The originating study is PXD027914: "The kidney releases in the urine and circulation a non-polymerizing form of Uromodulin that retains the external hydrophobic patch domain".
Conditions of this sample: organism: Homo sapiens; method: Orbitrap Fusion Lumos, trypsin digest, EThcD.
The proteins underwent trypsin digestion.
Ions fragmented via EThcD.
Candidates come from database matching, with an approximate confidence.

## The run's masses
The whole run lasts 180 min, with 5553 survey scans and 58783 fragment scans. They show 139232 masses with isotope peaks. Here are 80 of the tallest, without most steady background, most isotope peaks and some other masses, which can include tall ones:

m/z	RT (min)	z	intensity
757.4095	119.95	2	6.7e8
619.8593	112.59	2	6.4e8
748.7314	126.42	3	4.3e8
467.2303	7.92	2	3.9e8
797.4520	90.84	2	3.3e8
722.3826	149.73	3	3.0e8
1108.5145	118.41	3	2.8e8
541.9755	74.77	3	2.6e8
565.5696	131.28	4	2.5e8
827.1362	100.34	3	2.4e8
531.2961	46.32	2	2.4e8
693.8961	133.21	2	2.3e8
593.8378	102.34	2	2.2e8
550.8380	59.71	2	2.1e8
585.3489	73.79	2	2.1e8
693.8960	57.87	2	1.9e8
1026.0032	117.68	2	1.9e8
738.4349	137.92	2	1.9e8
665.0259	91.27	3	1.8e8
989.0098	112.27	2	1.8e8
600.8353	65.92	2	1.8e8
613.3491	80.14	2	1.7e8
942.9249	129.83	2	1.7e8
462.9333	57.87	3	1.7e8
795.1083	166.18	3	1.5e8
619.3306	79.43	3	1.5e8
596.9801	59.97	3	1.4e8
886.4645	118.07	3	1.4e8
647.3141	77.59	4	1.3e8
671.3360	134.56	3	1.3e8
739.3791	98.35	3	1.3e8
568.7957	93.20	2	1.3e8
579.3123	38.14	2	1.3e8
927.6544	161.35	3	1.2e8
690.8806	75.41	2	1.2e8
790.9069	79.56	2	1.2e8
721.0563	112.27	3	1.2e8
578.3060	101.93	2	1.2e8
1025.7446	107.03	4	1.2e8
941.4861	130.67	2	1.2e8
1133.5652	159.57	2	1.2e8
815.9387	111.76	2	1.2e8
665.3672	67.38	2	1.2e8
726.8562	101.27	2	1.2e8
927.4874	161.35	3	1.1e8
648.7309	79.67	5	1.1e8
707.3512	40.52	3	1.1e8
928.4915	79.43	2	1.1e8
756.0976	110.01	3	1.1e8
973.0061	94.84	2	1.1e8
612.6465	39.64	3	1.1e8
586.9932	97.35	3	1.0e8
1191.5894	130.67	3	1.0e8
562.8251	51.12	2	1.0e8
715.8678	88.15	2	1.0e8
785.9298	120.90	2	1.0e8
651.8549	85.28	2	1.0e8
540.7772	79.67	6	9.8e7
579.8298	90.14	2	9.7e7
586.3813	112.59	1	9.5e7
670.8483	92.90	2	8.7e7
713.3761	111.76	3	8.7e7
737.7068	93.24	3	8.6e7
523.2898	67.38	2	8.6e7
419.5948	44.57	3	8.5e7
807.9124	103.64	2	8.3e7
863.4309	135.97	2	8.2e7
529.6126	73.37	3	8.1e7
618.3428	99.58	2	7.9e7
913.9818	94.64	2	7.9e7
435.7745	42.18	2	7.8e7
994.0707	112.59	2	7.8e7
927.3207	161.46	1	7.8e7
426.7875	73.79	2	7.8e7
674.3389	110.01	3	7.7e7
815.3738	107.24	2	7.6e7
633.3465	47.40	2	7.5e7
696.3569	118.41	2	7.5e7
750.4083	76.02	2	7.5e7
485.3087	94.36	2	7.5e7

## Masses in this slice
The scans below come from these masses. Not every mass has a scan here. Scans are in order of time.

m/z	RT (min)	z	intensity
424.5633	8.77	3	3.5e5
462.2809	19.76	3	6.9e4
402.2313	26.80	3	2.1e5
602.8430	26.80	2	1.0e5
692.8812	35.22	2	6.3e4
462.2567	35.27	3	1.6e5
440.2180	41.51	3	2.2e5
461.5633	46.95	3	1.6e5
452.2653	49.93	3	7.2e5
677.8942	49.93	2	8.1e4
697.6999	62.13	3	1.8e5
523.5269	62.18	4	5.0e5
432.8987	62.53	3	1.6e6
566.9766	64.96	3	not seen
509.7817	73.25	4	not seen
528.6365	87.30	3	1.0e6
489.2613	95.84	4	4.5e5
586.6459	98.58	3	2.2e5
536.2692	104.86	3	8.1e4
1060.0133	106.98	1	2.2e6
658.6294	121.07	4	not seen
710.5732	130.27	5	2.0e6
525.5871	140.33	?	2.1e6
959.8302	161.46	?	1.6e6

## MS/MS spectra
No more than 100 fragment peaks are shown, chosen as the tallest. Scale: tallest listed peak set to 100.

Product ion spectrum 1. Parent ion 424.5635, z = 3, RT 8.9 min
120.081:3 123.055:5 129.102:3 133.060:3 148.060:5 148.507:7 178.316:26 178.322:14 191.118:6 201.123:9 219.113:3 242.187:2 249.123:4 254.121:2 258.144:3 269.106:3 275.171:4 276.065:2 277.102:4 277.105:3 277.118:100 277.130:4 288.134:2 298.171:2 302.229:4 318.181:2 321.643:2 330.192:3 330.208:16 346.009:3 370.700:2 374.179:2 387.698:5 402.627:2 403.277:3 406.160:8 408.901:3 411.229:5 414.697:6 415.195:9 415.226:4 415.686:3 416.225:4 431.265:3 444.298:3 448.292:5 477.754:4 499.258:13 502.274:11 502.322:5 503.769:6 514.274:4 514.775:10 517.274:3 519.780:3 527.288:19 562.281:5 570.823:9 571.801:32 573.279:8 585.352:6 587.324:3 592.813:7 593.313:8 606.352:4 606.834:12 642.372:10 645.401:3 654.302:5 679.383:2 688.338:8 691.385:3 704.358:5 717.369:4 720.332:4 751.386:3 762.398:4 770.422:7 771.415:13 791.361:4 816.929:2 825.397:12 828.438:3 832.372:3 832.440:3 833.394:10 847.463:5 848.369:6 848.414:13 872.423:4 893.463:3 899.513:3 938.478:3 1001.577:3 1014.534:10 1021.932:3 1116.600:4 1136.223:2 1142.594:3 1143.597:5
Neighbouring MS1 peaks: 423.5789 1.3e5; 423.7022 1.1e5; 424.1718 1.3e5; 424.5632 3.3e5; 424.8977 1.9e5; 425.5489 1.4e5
Suggested sequence: AFVLHGEKDQK
Confidence in the match: 0.99
Labelled peaks:
y2 +QK: 275.171
y6: 704.358
y8²⁺ +LH: 477.754
y9²⁺ +V: 527.288
z3 +DQK: 374.179
z4 +K: 502.274
z6 +GE: 688.338
z7 +H: 825.397
z8 +L: 938.478
z10²⁺ +FV: 592.813
b2 +AF: 219.113
b3 +V: 318.181
b4 +L: 431.265
b9²⁺: 499.258
c4: 448.292
c5 +H: 585.352
c6 +G: 642.372
c7 +E: 771.415
c8 +K: 899.513
c9 +D: 1014.534
c10 +Q: 1142.594
c10²⁺: 571.801
y1-H2O: 129.102
y2-NH3: 258.144
a2: 191.118
immonium F: 120.081
z10²⁺+i: 593.313

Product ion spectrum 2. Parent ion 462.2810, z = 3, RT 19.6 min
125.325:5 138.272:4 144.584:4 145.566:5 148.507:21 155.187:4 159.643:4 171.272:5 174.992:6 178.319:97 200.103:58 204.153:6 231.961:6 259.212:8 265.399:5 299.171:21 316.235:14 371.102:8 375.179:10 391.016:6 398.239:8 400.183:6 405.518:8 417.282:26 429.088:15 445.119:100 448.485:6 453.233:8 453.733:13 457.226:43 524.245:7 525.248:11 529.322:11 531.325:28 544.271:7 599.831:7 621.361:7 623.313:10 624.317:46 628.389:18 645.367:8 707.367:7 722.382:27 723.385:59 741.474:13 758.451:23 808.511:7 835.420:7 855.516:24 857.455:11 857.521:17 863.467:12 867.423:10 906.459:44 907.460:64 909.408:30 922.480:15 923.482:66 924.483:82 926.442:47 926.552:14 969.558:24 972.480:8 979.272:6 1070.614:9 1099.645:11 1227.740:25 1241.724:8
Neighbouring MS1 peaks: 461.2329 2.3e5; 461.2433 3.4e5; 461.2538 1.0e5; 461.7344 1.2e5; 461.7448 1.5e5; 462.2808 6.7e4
Suggested sequence: KLGTNNIVLEKR
Confidence in the match: 0.99
Labelled peaks:
z4: 529.322
z5 +V: 628.389
z6 +I: 741.474
z7 +N: 855.516
z8 +N: 969.558
z9 +T: 1070.614
c2 +KL: 259.212
c3 +G: 316.235
c4 +T: 417.282
c5 +N: 531.325
c6 +N: 645.367
c7 +I: 758.451
c8 +V: 857.521
c10 +LE: 1099.645
c11 +K: 1227.740
z11+H: 1241.724
Probable co-eluting peptide: AQVVDAYR, charge 2, m/z 461.24; its peaks: b2 200.103, b3 299.171, b4 398.239, y4 524.245, y5 623.313, y6 722.382

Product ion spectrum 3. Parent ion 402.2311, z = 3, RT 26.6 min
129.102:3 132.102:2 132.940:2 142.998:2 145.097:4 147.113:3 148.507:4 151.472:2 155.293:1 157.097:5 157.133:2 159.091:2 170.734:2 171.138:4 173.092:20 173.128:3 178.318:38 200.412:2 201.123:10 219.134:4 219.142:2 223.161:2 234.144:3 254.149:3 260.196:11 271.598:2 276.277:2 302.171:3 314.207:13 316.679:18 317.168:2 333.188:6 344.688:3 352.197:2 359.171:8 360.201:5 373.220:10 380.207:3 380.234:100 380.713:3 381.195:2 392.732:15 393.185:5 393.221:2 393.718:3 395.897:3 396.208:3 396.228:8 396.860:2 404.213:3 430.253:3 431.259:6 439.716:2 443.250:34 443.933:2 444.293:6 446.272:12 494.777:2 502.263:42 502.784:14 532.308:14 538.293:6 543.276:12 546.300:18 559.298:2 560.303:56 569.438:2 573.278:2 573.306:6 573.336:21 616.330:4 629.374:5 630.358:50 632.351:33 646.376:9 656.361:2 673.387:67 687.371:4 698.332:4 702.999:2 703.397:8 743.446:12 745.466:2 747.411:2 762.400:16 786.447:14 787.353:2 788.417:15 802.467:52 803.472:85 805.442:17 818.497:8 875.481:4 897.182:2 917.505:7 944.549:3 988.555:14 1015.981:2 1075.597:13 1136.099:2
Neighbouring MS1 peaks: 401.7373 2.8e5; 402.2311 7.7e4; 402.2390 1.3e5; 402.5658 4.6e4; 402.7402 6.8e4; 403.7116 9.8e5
Suggested sequence: LSADKTELISK
Confidence in the match: 0.99
Labelled peaks:
y1 +K: 147.113
y2 +S: 234.144
y7: 818.497
y9²⁺ +AD: 502.784
y10²⁺ +S: 546.300
z4: 444.293
z5 +E: 573.336
z8 +DKT: 917.505
z9²⁺ +A: 494.777
b2 +LS: 201.123
b6: 616.330
c4: 404.213
c5 +K: 532.308
c7 +TE: 762.400
c8 +L: 875.481
c10 +IS: 1075.597
y1-H2O: 129.102
z2+H: 219.134
b3-H2O: 254.149
c6-H: 632.351
a2: 173.128
precursor-H2O³⁺: 396.228
int LIS: 314.207
int ELIS: 443.250
Probable co-eluting peptide: VGSIDAIK, charge 2, m/z 401.74; its peaks: b2 157.097, y2 260.196, b6 543.276, y6 646.376, b7 656.361, y7 703.397

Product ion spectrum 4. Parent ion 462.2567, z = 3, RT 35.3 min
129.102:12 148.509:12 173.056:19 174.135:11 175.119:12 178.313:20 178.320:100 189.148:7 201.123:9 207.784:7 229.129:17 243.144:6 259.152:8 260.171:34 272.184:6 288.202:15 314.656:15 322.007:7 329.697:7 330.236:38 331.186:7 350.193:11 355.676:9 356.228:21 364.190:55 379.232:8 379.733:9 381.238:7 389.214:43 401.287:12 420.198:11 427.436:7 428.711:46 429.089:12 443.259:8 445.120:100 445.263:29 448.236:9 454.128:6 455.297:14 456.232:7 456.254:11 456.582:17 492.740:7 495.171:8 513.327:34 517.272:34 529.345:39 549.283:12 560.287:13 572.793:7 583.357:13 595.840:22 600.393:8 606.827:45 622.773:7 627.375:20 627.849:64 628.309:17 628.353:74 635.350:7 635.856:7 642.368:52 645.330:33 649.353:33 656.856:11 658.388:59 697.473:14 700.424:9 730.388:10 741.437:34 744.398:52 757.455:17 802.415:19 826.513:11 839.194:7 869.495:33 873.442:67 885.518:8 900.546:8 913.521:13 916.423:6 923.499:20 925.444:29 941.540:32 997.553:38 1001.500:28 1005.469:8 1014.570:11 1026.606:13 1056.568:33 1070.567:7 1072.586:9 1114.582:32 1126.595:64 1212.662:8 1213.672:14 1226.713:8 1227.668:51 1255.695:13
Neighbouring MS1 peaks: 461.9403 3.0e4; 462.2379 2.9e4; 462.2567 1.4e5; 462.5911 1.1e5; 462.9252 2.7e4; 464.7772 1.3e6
Suggested sequence: GGKEQQVEQILR
Confidence in the match: 0.99
Labelled peaks:
y1 +R: 175.119
y2 +L: 288.202
y3 +I: 401.287
y4 +Q: 529.345
y5 +E: 658.388
y5²⁺: 329.697
y6 +V: 757.455
y6²⁺: 379.232
y7 +Q: 885.518
y7²⁺: 443.259
y10²⁺ +KEQ: 635.856
z2 +LR: 272.184
z4 +QI: 513.327
z5 +E: 642.368
z6 +V: 741.437
z7 +Q: 869.495
z8 +Q: 997.553
z9 +E: 1126.595
z10²⁺ +K: 627.849
b3 +GGK: 243.144
b6 +EQQ: 628.309
b6²⁺: 314.656
b7²⁺ +V: 364.190
b8²⁺ +E: 428.711
b9²⁺ +Q: 492.740
b10²⁺ +I: 549.283
c3 +GGK: 260.171
c4 +E: 389.214
c5 +Q: 517.272
c6 +Q: 645.330
c7 +V: 744.398
c8 +E: 873.442
c9 +Q: 1001.500
c10 +I: 1114.582
c11 +L: 1227.668
z10+H: 1255.695
b7-NH3²⁺: 355.676
b8-NH3²⁺: 420.198
precursor-H2O³⁺: 456.254
precursor-NH3³⁺: 456.582
z10²⁺+i: 628.353

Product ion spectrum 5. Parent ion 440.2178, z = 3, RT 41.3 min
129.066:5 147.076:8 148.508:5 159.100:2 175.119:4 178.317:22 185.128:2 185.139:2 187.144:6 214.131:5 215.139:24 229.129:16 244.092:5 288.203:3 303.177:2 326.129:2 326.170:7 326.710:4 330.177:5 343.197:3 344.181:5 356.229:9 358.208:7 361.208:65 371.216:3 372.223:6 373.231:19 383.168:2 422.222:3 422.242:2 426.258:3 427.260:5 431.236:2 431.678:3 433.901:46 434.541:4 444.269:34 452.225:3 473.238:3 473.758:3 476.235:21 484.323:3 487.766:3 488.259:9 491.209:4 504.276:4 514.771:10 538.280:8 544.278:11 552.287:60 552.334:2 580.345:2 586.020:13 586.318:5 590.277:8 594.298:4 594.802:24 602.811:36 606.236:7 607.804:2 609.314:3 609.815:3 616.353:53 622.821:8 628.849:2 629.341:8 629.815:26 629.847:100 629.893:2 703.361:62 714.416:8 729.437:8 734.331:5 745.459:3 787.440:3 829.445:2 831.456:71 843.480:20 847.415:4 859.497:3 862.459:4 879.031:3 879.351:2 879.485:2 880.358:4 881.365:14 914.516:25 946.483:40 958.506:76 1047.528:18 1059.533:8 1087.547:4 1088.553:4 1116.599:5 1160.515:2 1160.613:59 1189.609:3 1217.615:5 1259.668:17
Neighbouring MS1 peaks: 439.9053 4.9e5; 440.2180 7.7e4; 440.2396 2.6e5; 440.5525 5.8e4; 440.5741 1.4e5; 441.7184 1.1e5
Suggested sequence: DQETDKIWGAR
Confidence in the match: 0.90
Labelled peaks:
y1 +R: 175.119
y3 +GA: 303.177
y8²⁺: 473.758
y9²⁺ +E: 538.280
z1 +R: 159.100
z4 +WGA: 473.238
z5 +I: 586.318
z6 +K: 714.416
z7 +D: 829.445
z9 +ET: 1059.533
z10²⁺ +Q: 594.298
b2 +DQ: 244.092
c4: 491.209
c5 +D: 606.236
c6 +K: 734.331
c7 +I: 847.415
y2-NH3: 229.129
precursor-NH3³⁺: 434.541
Probable co-eluting peptide: LTEDNIKDTLR, charge 3, m/z 439.91; its peaks: b2 215.139, y2 288.203, b3 344.181, y4 504.276, y6 745.459, y7 859.497

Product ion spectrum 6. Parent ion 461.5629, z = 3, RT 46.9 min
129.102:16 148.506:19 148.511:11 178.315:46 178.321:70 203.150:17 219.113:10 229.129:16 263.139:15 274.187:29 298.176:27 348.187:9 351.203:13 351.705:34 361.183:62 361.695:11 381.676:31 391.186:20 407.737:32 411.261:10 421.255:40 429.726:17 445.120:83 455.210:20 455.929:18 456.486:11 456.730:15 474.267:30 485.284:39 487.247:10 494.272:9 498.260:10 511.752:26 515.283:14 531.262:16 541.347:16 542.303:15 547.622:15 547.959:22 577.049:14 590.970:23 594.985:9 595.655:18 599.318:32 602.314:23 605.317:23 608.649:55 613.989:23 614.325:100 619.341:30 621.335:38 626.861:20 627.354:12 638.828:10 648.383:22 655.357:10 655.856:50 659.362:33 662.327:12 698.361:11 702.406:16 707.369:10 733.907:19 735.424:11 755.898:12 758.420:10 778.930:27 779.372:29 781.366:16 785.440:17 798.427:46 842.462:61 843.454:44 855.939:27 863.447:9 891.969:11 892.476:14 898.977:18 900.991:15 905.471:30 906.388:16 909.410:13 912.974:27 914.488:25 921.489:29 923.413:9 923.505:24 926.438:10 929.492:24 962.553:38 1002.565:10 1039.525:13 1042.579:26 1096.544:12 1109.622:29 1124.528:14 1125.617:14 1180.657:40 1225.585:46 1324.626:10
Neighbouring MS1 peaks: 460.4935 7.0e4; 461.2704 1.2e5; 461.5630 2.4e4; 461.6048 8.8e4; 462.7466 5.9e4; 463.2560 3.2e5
Suggested sequence: KDSTGIC[+57.0215]FIGER
Confidence in the match: 0.99
Labelled peaks:
y3 +GER: 361.183
y4 +I: 474.267
y5 +F: 621.335
y6 +C[+57.0215]: 781.366
y6²⁺: 391.186
z5: 605.317
b6: 602.314
b7²⁺ +C[+57.0215]: 381.676
b8 +F: 909.410
b8²⁺: 455.210
b9²⁺ +I: 511.752
c3 +KDS: 348.187
c6 +TGI: 619.341
c7 +C[+57.0215]: 779.372
c8 +F: 926.438
c9 +I: 1039.525
c10 +G: 1096.544
c11 +E: 1225.585
b10-H2O²⁺: 531.262

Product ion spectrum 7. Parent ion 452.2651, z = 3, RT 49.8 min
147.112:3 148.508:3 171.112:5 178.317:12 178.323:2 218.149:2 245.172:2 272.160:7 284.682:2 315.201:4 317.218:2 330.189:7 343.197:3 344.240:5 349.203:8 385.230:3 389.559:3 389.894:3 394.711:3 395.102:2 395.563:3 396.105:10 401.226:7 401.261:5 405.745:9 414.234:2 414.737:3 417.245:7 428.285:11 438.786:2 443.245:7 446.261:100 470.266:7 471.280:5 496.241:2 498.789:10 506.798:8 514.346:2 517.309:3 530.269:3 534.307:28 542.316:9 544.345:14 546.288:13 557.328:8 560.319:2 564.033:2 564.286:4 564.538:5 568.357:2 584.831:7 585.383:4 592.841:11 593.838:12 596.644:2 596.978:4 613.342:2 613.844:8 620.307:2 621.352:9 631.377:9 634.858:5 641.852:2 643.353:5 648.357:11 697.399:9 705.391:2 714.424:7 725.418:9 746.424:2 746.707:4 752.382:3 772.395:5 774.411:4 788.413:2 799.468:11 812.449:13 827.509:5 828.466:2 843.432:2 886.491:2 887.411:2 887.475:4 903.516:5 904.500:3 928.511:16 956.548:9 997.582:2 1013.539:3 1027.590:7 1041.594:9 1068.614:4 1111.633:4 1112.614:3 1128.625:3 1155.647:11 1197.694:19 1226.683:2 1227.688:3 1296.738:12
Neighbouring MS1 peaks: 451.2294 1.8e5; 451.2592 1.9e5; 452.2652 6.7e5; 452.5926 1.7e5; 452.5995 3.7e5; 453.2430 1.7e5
Suggested sequence: LGTAAISAPELRR
Confidence in the match: 0.99
Labelled peaks:
y7: 828.466
y7²⁺: 414.737
y8²⁺ +I: 471.280
y9²⁺ +A: 506.798
y10²⁺ +A: 542.316
y11²⁺ +T: 592.841
y11³⁺: 395.563
y12²⁺ +G: 621.352
z2 +RR: 315.201
z3 +L: 428.285
z4 +E: 557.328
z6 +AP: 725.418
z7 +S: 812.449
z9²⁺ +AI: 498.789
z10²⁺ +A: 534.307
z11²⁺ +T: 584.831
z12²⁺ +G: 613.342
b2 +LG: 171.112
b3 +T: 272.160
b4 +A: 343.197
b5 +A: 414.234
c6: 544.345
c7 +S: 631.377
c9 +AP: 799.468
c10 +E: 928.511
c11 +L: 1041.594
c12 +R: 1197.694
z9+H: 997.582
z10+H: 1068.614
z12+H: 1226.683
precursor-H2O³⁺: 446.261

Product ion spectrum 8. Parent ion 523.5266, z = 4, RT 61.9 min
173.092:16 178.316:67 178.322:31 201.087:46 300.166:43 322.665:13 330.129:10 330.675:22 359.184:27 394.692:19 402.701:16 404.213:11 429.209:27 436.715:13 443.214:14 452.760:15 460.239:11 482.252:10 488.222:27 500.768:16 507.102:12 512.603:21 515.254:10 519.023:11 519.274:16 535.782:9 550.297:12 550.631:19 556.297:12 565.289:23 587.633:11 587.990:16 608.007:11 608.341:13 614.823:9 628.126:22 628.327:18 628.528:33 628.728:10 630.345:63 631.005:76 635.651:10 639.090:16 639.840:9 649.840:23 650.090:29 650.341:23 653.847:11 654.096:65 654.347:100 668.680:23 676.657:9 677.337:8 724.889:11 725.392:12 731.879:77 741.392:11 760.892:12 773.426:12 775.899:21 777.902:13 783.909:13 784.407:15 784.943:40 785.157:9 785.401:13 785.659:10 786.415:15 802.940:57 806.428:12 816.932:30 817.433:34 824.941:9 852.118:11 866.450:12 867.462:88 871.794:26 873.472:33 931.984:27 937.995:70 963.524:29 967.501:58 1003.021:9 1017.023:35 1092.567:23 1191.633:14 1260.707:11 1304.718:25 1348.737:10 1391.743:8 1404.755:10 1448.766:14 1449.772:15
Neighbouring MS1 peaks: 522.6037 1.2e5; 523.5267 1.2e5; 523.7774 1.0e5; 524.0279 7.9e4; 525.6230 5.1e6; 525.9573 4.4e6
Suggested sequence: AEEILGHPVEVISGREEAR
Confidence in the match: 0.99
Labelled peaks:
y5²⁺: 330.675
y7²⁺ +SG: 402.701
y14³⁺: 512.603
y15²⁺ +L: 824.941
y15³⁺: 550.297
y16³⁺ +I: 587.990
y17³⁺ +E: 631.005
z4: 488.222
z5²⁺ +R: 322.665
z7²⁺ +SG: 394.692
z9²⁺ +VI: 500.768
z10²⁺ +E: 565.289
z11²⁺ +V: 614.823
z13²⁺ +HP: 731.879
z15²⁺ +LG: 816.932
z16²⁺ +I: 873.472
z17²⁺ +E: 937.995
z18³⁺ +E: 668.680
b2 +AE: 201.087
b3 +E: 330.129
b4 +I: 443.214
b5 +L: 556.297
c4: 460.239
c6 +LG: 630.345
c9 +HPV: 963.524
c10 +E: 1092.567
c11 +V: 1191.633
c12 +I: 1304.718
c13 +S: 1391.743
c14 +G: 1448.766
c14²⁺: 724.889
c15²⁺ +R: 802.940
c16²⁺ +E: 867.462
c17²⁺ +E: 931.984
c18²⁺ +A: 967.501
a2: 173.092
precursor-H2O⁴⁺: 519.023
precursor-NH3⁴⁺: 519.274
y15³⁺+i: 550.631
c14²⁺+i: 725.392
z15²⁺+i: 817.433
c14+i: 1449.772

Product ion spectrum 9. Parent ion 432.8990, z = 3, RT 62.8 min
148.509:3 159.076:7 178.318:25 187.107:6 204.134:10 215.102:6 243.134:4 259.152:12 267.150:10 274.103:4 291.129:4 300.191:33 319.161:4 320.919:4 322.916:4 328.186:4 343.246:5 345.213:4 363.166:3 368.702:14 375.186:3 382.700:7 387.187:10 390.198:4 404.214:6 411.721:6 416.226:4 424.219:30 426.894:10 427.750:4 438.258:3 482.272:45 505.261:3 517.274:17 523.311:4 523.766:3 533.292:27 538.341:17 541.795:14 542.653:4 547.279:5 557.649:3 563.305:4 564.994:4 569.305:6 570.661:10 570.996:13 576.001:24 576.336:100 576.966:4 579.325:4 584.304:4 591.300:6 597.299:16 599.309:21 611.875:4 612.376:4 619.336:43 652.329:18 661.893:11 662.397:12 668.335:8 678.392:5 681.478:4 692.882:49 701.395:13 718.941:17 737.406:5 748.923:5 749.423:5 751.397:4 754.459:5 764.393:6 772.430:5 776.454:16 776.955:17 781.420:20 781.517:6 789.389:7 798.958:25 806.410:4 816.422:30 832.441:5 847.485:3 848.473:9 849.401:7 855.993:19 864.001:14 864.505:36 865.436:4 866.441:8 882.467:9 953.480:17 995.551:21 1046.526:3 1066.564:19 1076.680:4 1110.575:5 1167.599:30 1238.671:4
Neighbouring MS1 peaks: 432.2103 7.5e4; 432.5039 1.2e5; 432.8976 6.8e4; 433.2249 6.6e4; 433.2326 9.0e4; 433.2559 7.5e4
Suggested sequence: VDLHDAITIDGK
Confidence in the match: 0.99
Labelled peaks:
y2 +GK: 204.134
y3 +D: 319.161
y5 +TI: 533.292
y5²⁺: 267.150
y8 +DAI: 832.441
y10²⁺ +LH: 541.795
y11²⁺ +D: 599.309
z4: 416.226
z5 +T: 517.274
z7 +AI: 701.395
z8 +D: 816.422
z9 +H: 953.480
z10 +L: 1066.564
z11²⁺ +D: 591.300
b2 +VD: 215.102
b3 +L: 328.186
b7: 764.393
b7²⁺: 382.700
b8 +T: 865.436
b10²⁺ +ID: 547.279
c3 +VDL: 345.213
c4 +H: 482.272
c5 +D: 597.299
c6 +A: 668.335
c7 +I: 781.420
c8 +T: 882.467
c9 +I: 995.551
c10 +D: 1110.575
c11 +G: 1167.599
c11²⁺: 584.304
b8-H2O²⁺: 424.219
a2: 187.107
a3: 300.191
precursor-H2O³⁺: 426.894
int TIDG: 387.187

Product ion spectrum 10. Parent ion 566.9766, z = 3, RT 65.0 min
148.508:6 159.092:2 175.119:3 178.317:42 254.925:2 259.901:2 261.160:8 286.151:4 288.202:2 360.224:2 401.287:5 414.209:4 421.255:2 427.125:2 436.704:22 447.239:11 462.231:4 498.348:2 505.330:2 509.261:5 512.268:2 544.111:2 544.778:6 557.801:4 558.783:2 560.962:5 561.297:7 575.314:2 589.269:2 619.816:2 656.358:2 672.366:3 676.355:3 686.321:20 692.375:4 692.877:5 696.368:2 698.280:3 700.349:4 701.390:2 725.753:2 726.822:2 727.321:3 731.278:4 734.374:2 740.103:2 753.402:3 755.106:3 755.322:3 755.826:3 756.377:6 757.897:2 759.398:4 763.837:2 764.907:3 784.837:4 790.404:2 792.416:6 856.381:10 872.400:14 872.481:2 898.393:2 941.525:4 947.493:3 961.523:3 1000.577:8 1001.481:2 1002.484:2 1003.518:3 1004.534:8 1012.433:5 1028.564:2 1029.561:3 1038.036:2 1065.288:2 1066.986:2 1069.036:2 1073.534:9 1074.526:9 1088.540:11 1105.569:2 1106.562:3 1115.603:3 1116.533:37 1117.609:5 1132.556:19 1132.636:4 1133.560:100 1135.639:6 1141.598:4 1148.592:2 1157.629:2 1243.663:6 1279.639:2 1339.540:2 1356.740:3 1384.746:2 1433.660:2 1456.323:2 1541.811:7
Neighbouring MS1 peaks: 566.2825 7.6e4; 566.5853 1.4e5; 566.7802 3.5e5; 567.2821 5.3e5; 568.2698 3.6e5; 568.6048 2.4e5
Suggested sequence: VAENIQSLKDQLQGR
Confidence in the match: 0.90
Labelled peaks:
y1 +R: 175.119
y13²⁺: 764.907
z6: 700.349
z8 +LK: 941.525
z9 +S: 1028.564
z12²⁺ +NIQ: 692.375
z14²⁺ +AE: 792.416
c6: 672.366
c7 +S: 759.398
c8 +L: 872.481
c9 +K: 1000.577
c10 +D: 1115.603
c11 +Q: 1243.663
c12 +L: 1356.740
z9+H: 1029.561
z10+H: 1157.629
z12+H: 1384.746
precursor-NH3³⁺: 561.297
z12²⁺+i: 692.877

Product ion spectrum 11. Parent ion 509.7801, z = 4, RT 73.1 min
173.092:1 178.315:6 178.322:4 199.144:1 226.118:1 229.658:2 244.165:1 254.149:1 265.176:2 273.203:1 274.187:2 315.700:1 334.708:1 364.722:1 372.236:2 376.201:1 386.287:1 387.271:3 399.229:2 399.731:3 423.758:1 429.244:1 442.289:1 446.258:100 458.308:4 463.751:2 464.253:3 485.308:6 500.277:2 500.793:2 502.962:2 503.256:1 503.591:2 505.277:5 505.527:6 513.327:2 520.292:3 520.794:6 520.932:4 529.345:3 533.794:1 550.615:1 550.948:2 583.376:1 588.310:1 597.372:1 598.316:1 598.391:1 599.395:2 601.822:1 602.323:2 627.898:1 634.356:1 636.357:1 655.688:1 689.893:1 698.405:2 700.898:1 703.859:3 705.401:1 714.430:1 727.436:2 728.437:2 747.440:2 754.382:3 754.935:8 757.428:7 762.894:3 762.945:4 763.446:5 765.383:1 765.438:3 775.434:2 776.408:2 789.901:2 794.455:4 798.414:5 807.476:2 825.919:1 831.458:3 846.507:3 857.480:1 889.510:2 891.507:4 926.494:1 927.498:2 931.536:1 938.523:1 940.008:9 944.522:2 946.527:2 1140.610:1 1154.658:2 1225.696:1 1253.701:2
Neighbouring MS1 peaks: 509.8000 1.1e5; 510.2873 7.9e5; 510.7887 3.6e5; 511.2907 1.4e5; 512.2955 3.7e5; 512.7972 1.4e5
Suggested sequence: MNIKPIHSQEDLTAALVR
Confidence in the match: 0.99
Labelled peaks:
y2 +VR: 274.187
y3 +L: 387.271
y4 +A: 458.308
y4²⁺: 229.658
y5 +A: 529.345
y5²⁺: 265.176
y6²⁺ +T: 315.700
y11²⁺: 601.822
z4: 442.289
z5 +A: 513.327
z15²⁺: 831.458
b12²⁺: 703.859
b13²⁺ +T: 754.382
b13³⁺: 503.256
b14²⁺ +A: 789.901
b15³⁺ +A: 550.615
b16³⁺ +L: 588.310
c3 +MNI: 376.201
c6 +KPI: 714.430
c8 +HS: 938.523
c9²⁺ +Q: 533.794
c10²⁺ +E: 598.316
c13²⁺ +DLT: 762.894
c14²⁺ +A: 798.414
c17²⁺ +ALV: 940.008
y17-NH3²⁺: 944.522
precursor-H2O⁴⁺: 505.277
precursor-NH3⁴⁺: 505.527
b13³⁺+i: 503.591
b15³⁺+i: 550.948
y11²⁺+i: 602.323

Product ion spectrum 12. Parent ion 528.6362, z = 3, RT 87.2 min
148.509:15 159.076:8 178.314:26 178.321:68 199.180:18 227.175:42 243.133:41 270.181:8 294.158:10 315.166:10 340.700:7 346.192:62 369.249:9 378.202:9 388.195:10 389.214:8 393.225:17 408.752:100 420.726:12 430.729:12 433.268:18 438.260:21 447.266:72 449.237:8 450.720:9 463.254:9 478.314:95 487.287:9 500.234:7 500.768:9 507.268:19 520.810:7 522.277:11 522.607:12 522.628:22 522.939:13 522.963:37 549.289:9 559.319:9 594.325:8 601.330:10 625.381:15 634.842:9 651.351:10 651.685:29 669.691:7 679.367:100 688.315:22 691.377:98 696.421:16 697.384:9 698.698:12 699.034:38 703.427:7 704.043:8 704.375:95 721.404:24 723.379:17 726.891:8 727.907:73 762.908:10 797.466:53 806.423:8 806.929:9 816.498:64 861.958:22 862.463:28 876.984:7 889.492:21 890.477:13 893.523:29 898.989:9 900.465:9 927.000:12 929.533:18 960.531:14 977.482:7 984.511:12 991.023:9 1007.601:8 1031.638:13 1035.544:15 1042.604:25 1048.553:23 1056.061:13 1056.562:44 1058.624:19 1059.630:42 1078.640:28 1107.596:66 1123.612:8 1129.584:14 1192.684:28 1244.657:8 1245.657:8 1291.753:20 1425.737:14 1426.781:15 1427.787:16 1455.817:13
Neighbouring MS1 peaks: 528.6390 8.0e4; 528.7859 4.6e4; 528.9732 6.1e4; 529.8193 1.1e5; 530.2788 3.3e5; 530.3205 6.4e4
Suggested sequence: LLPHFATLPANVYK
Confidence in the match: 0.99
Labelled peaks:
y5: 594.325
y6 +P: 691.377
y6²⁺: 346.192
y10: 1123.612
y12²⁺ +PH: 679.367
z2 +YK: 294.158
z3 +V: 393.225
z4 +N: 507.268
z8: 889.492
z9 +A: 960.531
z10 +F: 1107.596
z11 +H: 1244.657
b2 +LL: 227.175
b8: 893.523
b8²⁺: 447.266
c4: 478.314
c5 +F: 625.381
c6 +A: 696.421
c7 +T: 797.466
c9 +LP: 1007.601
c10 +A: 1078.640
c11 +N: 1192.684
c12 +V: 1291.753
c13²⁺ +Y: 727.907
z11+H: 1245.657
b8-H2O²⁺: 438.260
a2: 199.180
precursor-H2O³⁺: 522.628
precursor-NH3³⁺: 522.963

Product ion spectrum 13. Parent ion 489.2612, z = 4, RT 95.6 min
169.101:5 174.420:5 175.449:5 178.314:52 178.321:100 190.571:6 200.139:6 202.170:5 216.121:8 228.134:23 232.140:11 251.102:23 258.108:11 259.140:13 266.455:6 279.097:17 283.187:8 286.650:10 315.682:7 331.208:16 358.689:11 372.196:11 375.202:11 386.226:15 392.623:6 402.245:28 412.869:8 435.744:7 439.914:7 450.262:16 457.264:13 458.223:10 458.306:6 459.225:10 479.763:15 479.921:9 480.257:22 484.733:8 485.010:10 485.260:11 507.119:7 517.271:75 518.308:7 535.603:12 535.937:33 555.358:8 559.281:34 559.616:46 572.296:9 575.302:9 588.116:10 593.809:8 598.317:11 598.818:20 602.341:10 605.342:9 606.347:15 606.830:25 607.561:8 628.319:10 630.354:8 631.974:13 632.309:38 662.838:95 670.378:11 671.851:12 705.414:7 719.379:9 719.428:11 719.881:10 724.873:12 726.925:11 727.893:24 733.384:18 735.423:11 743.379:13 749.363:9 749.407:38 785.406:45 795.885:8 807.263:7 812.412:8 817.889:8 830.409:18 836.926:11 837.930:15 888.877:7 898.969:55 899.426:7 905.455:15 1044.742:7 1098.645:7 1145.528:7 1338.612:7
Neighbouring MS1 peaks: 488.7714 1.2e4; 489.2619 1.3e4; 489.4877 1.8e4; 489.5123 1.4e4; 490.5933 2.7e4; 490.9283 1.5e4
Suggested sequence: KHAPC[+57.0215]IIFIDEIDAVGR
Confidence in the match: 0.99
Labelled peaks:
y2 +GR: 232.140
y3 +V: 331.208
y4 +A: 402.245
y5 +D: 517.271
y5²⁺: 259.140
y6 +I: 630.354
y6²⁺: 315.682
z2 +GR: 216.121
z4 +AV: 386.226
z7 +EID: 743.379
z7²⁺: 372.196
z15²⁺: 836.926
z16²⁺ +H: 905.455
b3²⁺ +KHA: 169.101
b10²⁺: 598.317
b11²⁺ +E: 662.838
b12²⁺ +I: 719.379
b12³⁺: 479.921
b14²⁺ +DA: 812.412
c2 +KH: 283.187
c10²⁺: 606.830
c12²⁺ +EI: 727.893
c13²⁺ +D: 785.406
c16²⁺ +AVG: 898.969
y10-NH3²⁺: 559.281
int AVG: 228.134
b12²⁺+i: 719.881

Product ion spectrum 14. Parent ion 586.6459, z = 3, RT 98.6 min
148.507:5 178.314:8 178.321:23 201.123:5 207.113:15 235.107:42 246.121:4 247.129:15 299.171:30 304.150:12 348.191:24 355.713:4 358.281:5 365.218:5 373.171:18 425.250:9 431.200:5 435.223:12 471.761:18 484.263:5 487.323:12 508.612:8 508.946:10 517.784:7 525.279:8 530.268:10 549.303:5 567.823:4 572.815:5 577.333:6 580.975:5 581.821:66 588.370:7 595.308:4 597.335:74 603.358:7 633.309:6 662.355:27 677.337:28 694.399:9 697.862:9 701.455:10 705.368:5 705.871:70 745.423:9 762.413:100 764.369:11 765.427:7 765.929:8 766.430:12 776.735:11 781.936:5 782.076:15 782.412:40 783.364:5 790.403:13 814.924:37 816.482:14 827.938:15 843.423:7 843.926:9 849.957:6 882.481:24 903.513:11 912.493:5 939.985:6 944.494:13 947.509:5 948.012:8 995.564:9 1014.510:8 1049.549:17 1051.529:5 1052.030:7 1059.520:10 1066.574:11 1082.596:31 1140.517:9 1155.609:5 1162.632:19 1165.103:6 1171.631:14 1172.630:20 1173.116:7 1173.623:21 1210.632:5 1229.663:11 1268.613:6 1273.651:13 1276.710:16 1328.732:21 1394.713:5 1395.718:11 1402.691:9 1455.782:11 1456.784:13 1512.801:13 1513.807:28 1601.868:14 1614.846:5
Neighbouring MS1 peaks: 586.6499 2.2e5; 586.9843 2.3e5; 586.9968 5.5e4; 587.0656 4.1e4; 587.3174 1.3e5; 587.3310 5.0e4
Suggested sequence: SFISPVPHLSFVQGDK
Confidence in the match: 0.99
Labelled peaks:
y12²⁺: 662.355
y13²⁺ +S: 705.871
y14²⁺ +I: 762.413
y14³⁺: 508.612
z2 +DK: 246.121
z4 +QG: 431.200
z5 +V: 530.268
z6 +F: 677.337
z7 +S: 764.369
z9 +HL: 1014.510
z11 +VP: 1210.632
z13 +SP: 1394.713
z13²⁺: 697.862
z15²⁺ +FI: 827.938
b2 +SF: 235.107
b3 +I: 348.191
b4 +S: 435.223
c3 +SFI: 365.218
c5 +SP: 549.303
c7 +VP: 745.423
c8 +H: 882.481
c9 +L: 995.564
c10 +S: 1082.596
c11 +F: 1229.663
c12 +V: 1328.732
c13 +Q: 1456.784
c14 +G: 1513.807
c15²⁺ +D: 814.924
z2+H: 247.129
z3+H: 304.150
z13+H: 1395.718
c13-H: 1455.782
c14-H: 1512.801
a2: 207.113
precursor-NH3³⁺: 580.975
int IS: 201.123
y14³⁺+i: 508.946

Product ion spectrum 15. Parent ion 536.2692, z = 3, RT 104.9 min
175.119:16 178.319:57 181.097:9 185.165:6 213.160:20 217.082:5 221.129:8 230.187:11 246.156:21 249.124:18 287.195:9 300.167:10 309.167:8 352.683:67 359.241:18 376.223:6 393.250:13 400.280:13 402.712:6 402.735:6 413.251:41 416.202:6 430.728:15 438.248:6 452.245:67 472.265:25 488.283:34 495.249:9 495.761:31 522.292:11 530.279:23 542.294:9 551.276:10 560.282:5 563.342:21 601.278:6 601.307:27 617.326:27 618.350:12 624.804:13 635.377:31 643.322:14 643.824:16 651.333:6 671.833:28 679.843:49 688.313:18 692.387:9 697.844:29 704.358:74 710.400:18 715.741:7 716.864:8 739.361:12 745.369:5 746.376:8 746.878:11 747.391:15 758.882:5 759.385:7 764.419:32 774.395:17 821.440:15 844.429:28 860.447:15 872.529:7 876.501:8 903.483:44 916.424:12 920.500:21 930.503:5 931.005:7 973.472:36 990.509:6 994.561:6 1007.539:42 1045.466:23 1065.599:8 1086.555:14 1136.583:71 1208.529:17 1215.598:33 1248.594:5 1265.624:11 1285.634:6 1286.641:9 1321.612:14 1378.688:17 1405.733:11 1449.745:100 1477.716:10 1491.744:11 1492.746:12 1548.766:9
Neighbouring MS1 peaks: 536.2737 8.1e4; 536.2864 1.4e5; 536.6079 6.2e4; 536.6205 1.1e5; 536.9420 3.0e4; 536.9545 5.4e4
Suggested sequence: TFGFMSDIEYLRK
Confidence in the match: 0.99
Labelled peaks:
y10²⁺: 651.333
y11²⁺ +G: 679.843
z2 +RK: 287.195
z3 +L: 400.280
z4 +Y: 563.342
z5 +E: 692.387
z7 +DI: 920.500
z10 +FMS: 1285.634
z10²⁺: 643.322
z11²⁺ +G: 671.833
z12²⁺ +F: 745.369
b2 +TF: 249.124
c5: 601.278
c6 +S: 688.313
c8 +DI: 916.424
c9 +E: 1045.466
c10 +Y: 1208.529
c11 +L: 1321.612
c12 +R: 1477.716
c12²⁺: 739.361
y6-NH3²⁺: 402.735
y9-H2O: 1136.583
z10+H: 1286.641
a2: 221.129
z10²⁺+i: 643.824
Probable co-eluting peptide: VLYEIEGVSEELAR, charge 3, m/z 536.28; its peaks: y1 175.119, b2 213.160, y2 246.156, y3 359.241, b3 376.223, y4 488.283, y5 617.326, b5 618.350, y6 704.358, b6 747.391, y8 860.447, b8 903.483, b9 990.509, b11 1248.594

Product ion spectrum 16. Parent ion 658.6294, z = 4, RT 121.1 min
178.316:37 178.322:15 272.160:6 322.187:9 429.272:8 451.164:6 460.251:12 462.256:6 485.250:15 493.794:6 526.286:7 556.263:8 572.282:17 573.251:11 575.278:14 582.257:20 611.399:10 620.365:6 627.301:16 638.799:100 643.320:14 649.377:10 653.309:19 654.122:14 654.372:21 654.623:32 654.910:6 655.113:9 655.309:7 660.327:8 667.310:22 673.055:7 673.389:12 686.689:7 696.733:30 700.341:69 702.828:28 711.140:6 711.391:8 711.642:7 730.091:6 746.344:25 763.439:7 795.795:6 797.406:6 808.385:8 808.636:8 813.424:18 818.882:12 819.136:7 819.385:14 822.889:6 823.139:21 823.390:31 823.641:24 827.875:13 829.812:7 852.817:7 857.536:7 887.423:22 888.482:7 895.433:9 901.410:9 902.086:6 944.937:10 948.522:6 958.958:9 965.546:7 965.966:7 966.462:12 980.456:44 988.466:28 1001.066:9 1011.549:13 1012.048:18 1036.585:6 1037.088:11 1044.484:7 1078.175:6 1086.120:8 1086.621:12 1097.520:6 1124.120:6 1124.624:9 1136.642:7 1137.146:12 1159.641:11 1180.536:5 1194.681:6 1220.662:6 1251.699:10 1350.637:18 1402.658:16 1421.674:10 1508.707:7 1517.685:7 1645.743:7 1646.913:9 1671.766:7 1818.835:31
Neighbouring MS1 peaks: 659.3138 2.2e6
Suggested sequence: no confident match
A peptide near this m/z would explain some peaks: ADKQDEIMTMLGASYFR, charge 3, m/z 659.31; its peaks: y2 322.187, y3 485.250, y4 572.282, y5 643.320, y6 700.341, y7 813.424

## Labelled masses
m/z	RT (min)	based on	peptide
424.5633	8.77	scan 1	AFVLHGEKDQK
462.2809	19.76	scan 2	KLGTNNIVLEKR
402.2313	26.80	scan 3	LSADKTELISK
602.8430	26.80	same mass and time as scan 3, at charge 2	LSADKTELISK
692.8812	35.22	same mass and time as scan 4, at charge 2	GGKEQQVEQILR
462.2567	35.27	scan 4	GGKEQQVEQILR
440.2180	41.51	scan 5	DQETDKIWGAR
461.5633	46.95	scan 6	KDSTGIC[+57.0215]FIGER
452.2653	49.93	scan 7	LGTAAISAPELRR
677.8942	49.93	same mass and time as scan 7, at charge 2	LGTAAISAPELRR
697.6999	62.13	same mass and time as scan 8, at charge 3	AEEILGHPVEVISGREEAR
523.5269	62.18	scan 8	AEEILGHPVEVISGREEAR
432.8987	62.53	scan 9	VDLHDAITIDGK
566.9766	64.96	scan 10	VAENIQSLKDQLQGR
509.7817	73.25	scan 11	MNIKPIHSQEDLTAALVR
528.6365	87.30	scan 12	LLPHFATLPANVYK
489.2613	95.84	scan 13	KHAPC[+57.0215]IIFIDEIDAVGR
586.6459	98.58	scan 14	SFISPVPHLSFVQGDK
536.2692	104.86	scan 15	TFGFMSDIEYLRK
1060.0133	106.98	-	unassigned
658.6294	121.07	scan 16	unassigned
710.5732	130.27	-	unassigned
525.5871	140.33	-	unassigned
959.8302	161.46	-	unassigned